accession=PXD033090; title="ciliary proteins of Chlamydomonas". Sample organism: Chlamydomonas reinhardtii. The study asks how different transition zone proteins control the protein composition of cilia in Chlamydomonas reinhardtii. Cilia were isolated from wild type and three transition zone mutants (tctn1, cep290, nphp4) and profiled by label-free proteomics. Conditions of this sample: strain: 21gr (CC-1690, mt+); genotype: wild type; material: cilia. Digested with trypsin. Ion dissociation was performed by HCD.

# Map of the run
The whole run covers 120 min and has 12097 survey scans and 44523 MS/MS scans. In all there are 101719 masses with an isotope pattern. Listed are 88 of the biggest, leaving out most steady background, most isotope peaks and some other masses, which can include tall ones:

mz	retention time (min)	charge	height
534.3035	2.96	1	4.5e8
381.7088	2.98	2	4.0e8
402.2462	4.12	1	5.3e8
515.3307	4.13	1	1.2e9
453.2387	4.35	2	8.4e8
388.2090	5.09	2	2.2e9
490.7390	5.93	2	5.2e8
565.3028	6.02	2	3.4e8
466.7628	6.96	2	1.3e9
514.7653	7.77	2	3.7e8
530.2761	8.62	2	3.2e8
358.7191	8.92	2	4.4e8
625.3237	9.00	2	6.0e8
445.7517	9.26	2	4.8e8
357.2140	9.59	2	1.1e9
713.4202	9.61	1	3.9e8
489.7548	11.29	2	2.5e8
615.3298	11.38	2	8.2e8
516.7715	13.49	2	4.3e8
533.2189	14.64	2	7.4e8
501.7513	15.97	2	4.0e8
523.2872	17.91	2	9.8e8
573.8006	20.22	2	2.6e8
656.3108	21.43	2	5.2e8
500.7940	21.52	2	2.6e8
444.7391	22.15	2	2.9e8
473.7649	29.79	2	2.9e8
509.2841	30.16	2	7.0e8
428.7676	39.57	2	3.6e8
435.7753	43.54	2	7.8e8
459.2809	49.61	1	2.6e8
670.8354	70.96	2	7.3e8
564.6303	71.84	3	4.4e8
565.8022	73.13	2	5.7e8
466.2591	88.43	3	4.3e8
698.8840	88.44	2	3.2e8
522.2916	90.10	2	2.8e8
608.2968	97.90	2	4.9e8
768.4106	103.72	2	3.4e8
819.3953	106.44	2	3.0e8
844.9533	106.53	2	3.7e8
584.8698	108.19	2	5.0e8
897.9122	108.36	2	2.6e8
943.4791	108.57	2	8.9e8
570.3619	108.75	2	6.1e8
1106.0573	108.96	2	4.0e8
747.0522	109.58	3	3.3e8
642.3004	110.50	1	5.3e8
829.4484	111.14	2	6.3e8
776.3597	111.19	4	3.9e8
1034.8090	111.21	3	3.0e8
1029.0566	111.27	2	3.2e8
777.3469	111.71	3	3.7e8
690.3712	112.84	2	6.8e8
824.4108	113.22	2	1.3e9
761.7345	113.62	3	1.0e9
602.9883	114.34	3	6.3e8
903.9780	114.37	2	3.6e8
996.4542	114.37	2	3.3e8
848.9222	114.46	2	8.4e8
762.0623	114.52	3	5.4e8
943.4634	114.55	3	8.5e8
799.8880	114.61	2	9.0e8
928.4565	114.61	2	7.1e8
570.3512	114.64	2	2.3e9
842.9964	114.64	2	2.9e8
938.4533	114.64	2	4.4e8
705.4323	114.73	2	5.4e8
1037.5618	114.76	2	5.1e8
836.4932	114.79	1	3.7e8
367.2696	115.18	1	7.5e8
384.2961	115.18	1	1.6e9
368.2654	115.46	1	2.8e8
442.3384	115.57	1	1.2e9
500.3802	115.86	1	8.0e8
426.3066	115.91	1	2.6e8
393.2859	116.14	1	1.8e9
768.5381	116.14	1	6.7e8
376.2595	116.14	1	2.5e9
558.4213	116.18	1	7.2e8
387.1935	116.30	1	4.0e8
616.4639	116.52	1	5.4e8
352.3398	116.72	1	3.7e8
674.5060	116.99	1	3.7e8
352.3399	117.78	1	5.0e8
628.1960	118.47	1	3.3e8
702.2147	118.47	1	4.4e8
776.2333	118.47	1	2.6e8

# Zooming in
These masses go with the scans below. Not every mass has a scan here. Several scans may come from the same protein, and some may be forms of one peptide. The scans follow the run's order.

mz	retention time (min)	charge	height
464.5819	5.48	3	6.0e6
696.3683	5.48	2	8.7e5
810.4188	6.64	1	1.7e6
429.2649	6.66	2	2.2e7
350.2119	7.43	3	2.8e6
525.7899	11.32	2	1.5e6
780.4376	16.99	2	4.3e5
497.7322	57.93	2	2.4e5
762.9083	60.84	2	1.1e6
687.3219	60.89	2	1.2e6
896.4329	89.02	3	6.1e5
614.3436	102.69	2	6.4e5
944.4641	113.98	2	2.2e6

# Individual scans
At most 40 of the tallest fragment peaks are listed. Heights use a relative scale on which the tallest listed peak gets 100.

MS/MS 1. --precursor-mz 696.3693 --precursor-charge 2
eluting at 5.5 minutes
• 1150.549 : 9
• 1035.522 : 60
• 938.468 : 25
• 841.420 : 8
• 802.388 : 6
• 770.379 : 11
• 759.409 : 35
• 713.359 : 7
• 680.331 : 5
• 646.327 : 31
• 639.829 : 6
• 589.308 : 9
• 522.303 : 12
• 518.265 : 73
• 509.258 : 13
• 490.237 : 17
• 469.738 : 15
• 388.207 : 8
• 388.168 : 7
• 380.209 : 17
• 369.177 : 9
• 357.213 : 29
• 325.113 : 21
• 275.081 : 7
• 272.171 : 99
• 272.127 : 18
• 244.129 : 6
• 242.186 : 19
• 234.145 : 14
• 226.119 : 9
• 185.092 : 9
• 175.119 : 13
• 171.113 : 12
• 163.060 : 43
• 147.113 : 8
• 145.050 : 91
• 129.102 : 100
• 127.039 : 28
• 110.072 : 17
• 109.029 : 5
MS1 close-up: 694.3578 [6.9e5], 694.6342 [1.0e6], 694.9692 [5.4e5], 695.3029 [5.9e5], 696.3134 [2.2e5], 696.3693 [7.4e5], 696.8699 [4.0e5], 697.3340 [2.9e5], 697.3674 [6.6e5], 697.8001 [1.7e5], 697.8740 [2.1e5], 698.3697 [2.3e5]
Best match: IKDPPAGPSSAHSK (almost certain)
Source protein: Uncharacterized protein (CHLRE_05g241900v5, A0A2K3DSJ4)
Interpreted peaks: y1-H2O 129.102, y11++ 518.265, y11 1035.522, b8-NH3 759.409, b3 357.213, y10 938.468, b2 242.186, b8-NH3++ 380.209, imm. H 110.072, y10++ 469.738, y2 234.145, y11-H2O++ 509.258, y8 770.379, int. PAG 226.119, y12 1150.549, y1 147.113, y9 841.420, y7 713.359, y13++ 639.829

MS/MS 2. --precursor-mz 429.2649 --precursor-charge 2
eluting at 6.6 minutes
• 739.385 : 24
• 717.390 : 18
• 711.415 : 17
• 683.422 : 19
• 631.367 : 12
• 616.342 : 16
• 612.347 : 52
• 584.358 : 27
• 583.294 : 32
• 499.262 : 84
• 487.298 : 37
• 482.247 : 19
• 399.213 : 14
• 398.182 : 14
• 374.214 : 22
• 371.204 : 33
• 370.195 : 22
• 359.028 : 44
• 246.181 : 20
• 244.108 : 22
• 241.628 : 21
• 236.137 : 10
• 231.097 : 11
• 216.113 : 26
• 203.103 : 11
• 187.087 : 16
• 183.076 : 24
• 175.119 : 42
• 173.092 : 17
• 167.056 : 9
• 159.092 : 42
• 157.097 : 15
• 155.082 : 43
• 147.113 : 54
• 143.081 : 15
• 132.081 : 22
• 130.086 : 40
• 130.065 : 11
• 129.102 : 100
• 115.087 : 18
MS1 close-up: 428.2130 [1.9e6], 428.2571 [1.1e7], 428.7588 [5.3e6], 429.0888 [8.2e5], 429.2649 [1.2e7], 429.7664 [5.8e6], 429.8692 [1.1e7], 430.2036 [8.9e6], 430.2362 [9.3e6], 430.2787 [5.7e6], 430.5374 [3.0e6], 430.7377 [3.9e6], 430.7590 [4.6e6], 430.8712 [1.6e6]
Best match: RVDQIVK (about even)
Source protein: Uncharacterized protein (CHLRE_05g241900v5, A0A2K3DSJ4), if the peptide is right
Interpreted peaks: y1-H2O 129.102, b4 499.262, y1 147.113, b5 612.347, y1-NH3 130.086, b3 371.204, y2 246.181, a6 683.422, b6 711.415
Further peaks fit a co-eluting peptide: AATELAQR, charge 2, m/z 430.24; its peaks: b2 143.081, y1 175.119, y3 374.214, y4 487.298, y5 616.342, y6 717.390

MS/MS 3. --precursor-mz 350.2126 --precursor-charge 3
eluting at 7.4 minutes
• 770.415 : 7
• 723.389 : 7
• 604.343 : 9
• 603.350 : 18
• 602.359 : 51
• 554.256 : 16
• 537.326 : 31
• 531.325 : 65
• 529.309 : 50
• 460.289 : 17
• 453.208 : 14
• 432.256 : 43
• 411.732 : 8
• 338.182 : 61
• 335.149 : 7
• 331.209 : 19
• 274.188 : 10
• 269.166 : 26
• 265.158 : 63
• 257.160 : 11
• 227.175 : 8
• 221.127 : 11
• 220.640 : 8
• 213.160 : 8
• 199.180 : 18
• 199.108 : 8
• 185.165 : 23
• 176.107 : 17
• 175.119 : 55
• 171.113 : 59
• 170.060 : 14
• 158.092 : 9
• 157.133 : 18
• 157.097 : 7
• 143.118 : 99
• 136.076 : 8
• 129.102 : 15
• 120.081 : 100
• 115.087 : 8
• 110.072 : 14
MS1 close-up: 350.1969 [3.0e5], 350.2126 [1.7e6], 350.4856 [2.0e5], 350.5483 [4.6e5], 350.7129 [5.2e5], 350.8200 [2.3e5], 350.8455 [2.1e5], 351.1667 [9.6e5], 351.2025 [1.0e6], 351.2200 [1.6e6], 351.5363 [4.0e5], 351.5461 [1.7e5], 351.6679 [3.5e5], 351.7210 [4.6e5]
Best match: ILVADPHKR (highly likely)
Source protein: Sulfur stress regulator (Sac3, Q9ZSM9)
Interpreted peaks: y1 175.119, y4 537.326, y4++ 269.166, a2 199.180, imm. H 110.072, y1-NH3 158.092, y3++ 220.640, y7++ 411.732, b2 227.175, y6 723.389

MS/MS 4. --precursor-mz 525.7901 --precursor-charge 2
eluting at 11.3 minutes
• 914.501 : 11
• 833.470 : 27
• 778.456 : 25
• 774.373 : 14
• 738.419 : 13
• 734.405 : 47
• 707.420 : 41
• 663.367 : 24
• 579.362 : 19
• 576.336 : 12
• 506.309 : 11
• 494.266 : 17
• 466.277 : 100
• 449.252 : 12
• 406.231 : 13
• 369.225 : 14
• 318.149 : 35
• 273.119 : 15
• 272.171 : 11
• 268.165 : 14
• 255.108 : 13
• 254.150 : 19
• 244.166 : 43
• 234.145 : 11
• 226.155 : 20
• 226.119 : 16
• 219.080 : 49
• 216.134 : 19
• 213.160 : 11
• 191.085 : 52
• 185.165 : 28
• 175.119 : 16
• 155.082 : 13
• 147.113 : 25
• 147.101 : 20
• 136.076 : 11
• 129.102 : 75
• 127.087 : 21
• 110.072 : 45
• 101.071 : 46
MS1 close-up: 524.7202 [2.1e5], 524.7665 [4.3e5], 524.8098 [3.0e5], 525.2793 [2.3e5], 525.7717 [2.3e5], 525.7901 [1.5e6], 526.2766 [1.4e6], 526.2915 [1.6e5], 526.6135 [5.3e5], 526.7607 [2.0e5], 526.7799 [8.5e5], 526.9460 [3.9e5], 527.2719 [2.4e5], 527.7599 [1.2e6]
Best match: GSQAGALPPPR (almost certain)
Source protein: Uncharacterized protein (CHLRE_05g241900v5, A0A2K3DSJ4)
Interpreted peaks: y4 466.277, imm. Q 101.071, y7 707.420, y8 778.456, y5 579.362, y1 175.119, b3 273.119, y3 369.225, b3-H2O 255.108, y4-NH3 449.252, y2 272.171

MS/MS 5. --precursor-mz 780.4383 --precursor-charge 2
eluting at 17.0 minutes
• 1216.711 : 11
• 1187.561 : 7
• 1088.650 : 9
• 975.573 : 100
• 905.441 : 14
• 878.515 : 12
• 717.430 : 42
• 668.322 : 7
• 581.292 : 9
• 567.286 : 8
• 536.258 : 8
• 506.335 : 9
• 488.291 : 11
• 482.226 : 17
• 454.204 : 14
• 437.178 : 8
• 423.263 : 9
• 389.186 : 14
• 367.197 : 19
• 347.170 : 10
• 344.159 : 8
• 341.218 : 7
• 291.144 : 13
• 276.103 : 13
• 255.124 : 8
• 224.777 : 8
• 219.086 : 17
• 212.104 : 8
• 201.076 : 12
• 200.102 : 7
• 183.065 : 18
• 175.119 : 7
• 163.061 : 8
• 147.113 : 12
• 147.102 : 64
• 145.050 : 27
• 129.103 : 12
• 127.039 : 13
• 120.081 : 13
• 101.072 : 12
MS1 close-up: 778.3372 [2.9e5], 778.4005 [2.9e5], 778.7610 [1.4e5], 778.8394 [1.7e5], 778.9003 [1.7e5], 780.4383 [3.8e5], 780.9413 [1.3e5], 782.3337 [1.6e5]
Against scan 4, the neutral mass is about 509.30 Da heavier. Moved by the same mass: that scan's y3 to 878.515 (y9 here), y4 to 975.573 (y10 here), y5 to 1088.650 (y11 here), y7 to 1216.711 (y13 here).
Best match: GSQAGALPPPRPAAAAK (highly likely)
Source protein: Uncharacterized protein (CHLRE_05g241900v5, A0A2K3DSJ4)
Interpreted peaks: y10 975.573, b6-H2O 454.204, imm. Q 101.072, y9 878.515, y1 147.113, y1-H2O 129.103, y10++ 488.291, y13 1216.711, y11 1088.650, b7-H2O 567.286, b4 344.159, int. AGA 200.102

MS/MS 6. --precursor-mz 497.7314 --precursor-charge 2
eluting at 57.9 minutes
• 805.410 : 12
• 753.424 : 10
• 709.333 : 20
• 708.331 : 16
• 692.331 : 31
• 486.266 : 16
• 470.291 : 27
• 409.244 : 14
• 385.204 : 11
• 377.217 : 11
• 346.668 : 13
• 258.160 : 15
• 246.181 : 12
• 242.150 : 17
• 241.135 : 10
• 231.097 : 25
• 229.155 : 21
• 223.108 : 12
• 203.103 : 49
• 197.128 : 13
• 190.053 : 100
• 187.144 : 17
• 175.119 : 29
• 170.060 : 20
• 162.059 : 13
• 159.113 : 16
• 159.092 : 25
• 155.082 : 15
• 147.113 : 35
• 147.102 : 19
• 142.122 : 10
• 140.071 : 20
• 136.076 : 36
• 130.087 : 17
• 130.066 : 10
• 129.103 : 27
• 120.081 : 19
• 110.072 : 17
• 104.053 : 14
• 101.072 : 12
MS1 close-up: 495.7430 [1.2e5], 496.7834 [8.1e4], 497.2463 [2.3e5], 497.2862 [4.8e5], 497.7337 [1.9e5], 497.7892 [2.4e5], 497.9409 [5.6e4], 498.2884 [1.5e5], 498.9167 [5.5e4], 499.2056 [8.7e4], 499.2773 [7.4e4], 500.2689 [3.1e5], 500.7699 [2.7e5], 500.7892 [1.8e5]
Best match: (ac)-M(ox)LPTDTMK (highly likely)
Source protein: Uncharacterized protein (CHLRE_12g545850v5, A8IY81)
Interpreted peaks: b1 190.053, y1 147.113, y6 692.331, y1-H2O 129.103, y1-NH3 130.087, imm. M 104.053, a1 162.059, y6++ 346.668, y7 805.410

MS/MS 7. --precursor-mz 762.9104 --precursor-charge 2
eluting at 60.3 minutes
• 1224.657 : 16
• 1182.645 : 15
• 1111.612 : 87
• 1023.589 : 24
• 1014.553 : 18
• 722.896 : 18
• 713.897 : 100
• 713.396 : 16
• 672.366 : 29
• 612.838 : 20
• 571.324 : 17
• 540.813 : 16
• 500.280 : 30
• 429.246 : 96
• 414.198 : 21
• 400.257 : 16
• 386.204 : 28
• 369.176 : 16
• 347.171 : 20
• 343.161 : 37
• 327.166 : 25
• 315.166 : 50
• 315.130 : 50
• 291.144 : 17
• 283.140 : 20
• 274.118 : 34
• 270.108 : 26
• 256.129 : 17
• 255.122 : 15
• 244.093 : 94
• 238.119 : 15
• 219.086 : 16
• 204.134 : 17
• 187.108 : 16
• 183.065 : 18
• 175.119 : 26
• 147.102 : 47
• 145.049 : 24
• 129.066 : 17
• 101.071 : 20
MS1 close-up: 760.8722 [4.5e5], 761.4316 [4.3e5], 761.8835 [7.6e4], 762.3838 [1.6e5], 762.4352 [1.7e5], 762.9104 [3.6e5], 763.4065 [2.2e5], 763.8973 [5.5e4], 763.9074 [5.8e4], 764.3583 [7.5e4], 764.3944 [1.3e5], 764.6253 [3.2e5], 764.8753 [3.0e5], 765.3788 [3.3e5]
Best match: GADVAPSAALTAAPNAK (highly likely)
Source protein: Uncharacterized protein (CHLRE_05g241900v5, A0A2K3DSJ4)
Interpreted peaks: y4 429.246, b3 244.093, y12 1111.612, y3-NH3 315.166, b4 343.161, y5 500.280, y7 672.366, a5 386.204, int. APSA 327.166, b5 414.198, a2 101.071, int. APN 283.140, y11 1014.553, b2 129.066, int. APS 256.129, y6 571.324, y13 1182.645, int. APS-H2O 238.119

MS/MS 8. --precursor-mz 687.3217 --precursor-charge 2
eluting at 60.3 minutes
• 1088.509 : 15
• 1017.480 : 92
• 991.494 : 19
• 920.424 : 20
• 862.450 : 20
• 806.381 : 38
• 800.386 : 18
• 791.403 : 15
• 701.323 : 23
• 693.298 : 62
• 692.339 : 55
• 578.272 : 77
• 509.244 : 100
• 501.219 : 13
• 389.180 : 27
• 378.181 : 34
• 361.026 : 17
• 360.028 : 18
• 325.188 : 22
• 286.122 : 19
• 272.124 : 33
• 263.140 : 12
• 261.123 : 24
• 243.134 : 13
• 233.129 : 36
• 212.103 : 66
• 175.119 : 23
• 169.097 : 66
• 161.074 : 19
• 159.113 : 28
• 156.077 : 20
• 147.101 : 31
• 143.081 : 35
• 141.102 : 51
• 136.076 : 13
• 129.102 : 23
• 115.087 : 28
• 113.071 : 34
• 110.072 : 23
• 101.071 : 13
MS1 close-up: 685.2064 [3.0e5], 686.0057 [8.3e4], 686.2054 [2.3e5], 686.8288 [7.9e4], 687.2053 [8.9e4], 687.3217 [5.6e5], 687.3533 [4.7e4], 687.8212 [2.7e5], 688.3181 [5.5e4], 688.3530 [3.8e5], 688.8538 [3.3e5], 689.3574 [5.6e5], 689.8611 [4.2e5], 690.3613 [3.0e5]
Best match: GMPAPNLN(deam)GTMNR (almost certain)
Source protein: Uncharacterized protein (CHLRE_05g241900v5, A0A2K3DSJ4)
Interpreted peaks: y9++ 509.244, y9 1017.480, y5 578.272, y6 693.298, y7 806.381, y1 175.119, int. PNL 325.188, y8 920.424, b3 286.122, a2 161.074, y10 1088.509

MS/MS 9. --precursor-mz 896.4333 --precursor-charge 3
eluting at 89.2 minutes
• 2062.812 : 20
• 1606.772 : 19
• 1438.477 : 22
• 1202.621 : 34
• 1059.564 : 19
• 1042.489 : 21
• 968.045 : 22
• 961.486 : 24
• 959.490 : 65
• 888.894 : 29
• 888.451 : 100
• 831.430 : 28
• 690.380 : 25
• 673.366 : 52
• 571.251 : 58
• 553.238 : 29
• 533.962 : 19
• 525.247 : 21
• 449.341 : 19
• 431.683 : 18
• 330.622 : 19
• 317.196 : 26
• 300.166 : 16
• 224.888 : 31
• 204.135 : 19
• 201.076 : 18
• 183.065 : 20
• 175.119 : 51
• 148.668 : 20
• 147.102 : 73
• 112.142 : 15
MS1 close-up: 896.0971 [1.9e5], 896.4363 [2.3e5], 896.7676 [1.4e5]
Best match: unassigned

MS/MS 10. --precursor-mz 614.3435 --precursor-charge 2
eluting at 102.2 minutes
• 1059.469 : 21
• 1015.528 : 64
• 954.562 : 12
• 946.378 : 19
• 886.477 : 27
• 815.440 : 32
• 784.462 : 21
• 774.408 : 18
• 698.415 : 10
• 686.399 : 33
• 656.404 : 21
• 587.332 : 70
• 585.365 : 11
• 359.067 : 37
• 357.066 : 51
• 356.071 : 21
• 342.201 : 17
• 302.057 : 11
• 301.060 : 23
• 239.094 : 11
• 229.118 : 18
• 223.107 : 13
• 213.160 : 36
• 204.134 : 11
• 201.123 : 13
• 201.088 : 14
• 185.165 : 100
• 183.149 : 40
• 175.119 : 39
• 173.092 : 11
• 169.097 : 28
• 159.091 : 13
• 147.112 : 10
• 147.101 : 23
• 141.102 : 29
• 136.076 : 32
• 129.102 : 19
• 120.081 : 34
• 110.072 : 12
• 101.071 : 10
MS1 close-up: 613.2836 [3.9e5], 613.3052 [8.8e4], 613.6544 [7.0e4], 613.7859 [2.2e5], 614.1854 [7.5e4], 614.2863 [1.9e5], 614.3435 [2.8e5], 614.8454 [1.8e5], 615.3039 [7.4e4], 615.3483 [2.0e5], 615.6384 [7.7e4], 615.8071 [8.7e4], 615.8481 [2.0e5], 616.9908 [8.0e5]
Best match: unknown

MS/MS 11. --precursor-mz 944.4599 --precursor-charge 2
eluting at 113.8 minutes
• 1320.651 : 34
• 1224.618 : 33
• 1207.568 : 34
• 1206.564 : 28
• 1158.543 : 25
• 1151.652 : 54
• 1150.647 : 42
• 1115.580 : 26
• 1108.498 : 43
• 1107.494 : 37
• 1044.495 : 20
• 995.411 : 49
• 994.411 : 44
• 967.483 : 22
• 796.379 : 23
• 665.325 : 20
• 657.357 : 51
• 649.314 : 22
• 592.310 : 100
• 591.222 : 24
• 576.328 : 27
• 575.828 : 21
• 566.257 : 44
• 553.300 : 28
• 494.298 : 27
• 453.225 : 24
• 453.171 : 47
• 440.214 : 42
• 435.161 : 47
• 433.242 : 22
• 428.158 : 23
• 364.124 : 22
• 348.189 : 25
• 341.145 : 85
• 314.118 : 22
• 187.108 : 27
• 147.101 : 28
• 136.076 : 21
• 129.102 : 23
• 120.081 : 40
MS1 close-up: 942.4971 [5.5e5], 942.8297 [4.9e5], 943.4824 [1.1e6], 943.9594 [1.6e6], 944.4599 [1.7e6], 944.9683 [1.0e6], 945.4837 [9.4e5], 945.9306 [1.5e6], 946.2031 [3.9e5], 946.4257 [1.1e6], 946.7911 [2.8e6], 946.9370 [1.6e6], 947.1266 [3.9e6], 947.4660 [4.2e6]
Best match: GAPGGEVLVLGDDDPFSGGK as its M+1 isotope (highly likely)
Source protein: Uncharacterized protein (CHLRE_05g241900v5, A0A2K3DSJ4)
Interpreted peaks: y6 592.310, int. PGGE 341.145, y10 M+1 995.411, y10 994.411, y11 M+1 1108.498, int. PGGEV 440.214, imm. F 120.081, y11 1107.494, y12 M+1 1207.568, int. PGGEVL 553.300, y12 1206.564, y2-NH3 187.108, y4 348.189, y1-H2O 129.102

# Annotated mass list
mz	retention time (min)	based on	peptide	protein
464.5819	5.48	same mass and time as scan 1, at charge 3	IKDPPAGPSSAHSK	Uncharacterized protein (A0A2K3DSJ4)
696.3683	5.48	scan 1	IKDPPAGPSSAHSK	Uncharacterized protein (A0A2K3DSJ4)
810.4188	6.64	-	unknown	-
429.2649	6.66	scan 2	RVDQIVK (uncertain)	Uncharacterized protein (A0A2K3DSJ4), if the peptide is right
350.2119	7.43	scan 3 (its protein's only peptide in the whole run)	ILVADPHKR	Sac3 (rests on one peptide)
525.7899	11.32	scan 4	GSQAGALPPPR	Uncharacterized protein (A0A2K3DSJ4)
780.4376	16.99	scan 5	GSQAGALPPPRPAAAAK	Uncharacterized protein (A0A2K3DSJ4)
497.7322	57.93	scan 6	(ac)-M(ox)LPTDTMK	Uncharacterized protein (A8IY81)
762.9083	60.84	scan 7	GADVAPSAALTAAPNAK	Uncharacterized protein (A0A2K3DSJ4)
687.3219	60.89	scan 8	GMPAPNLN(deam)GTMNR	Uncharacterized protein (A0A2K3DSJ4)
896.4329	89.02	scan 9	unknown	-
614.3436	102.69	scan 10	unknown	-
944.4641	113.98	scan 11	GAPGGEVLVLGDDDPFSGGK as its M+1 isotope	Uncharacterized protein (A0A2K3DSJ4)

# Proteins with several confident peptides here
- Scans 1, 4, 5, 7, 8 and 11: 6 peptides of Uncharacterized protein (CHLRE_05g241900v5, A0A2K3DSJ4). These scans cover residues 7-23, 257-270, 279-311 and 319-335 of its 453 residues. Scan 2 may belong here too.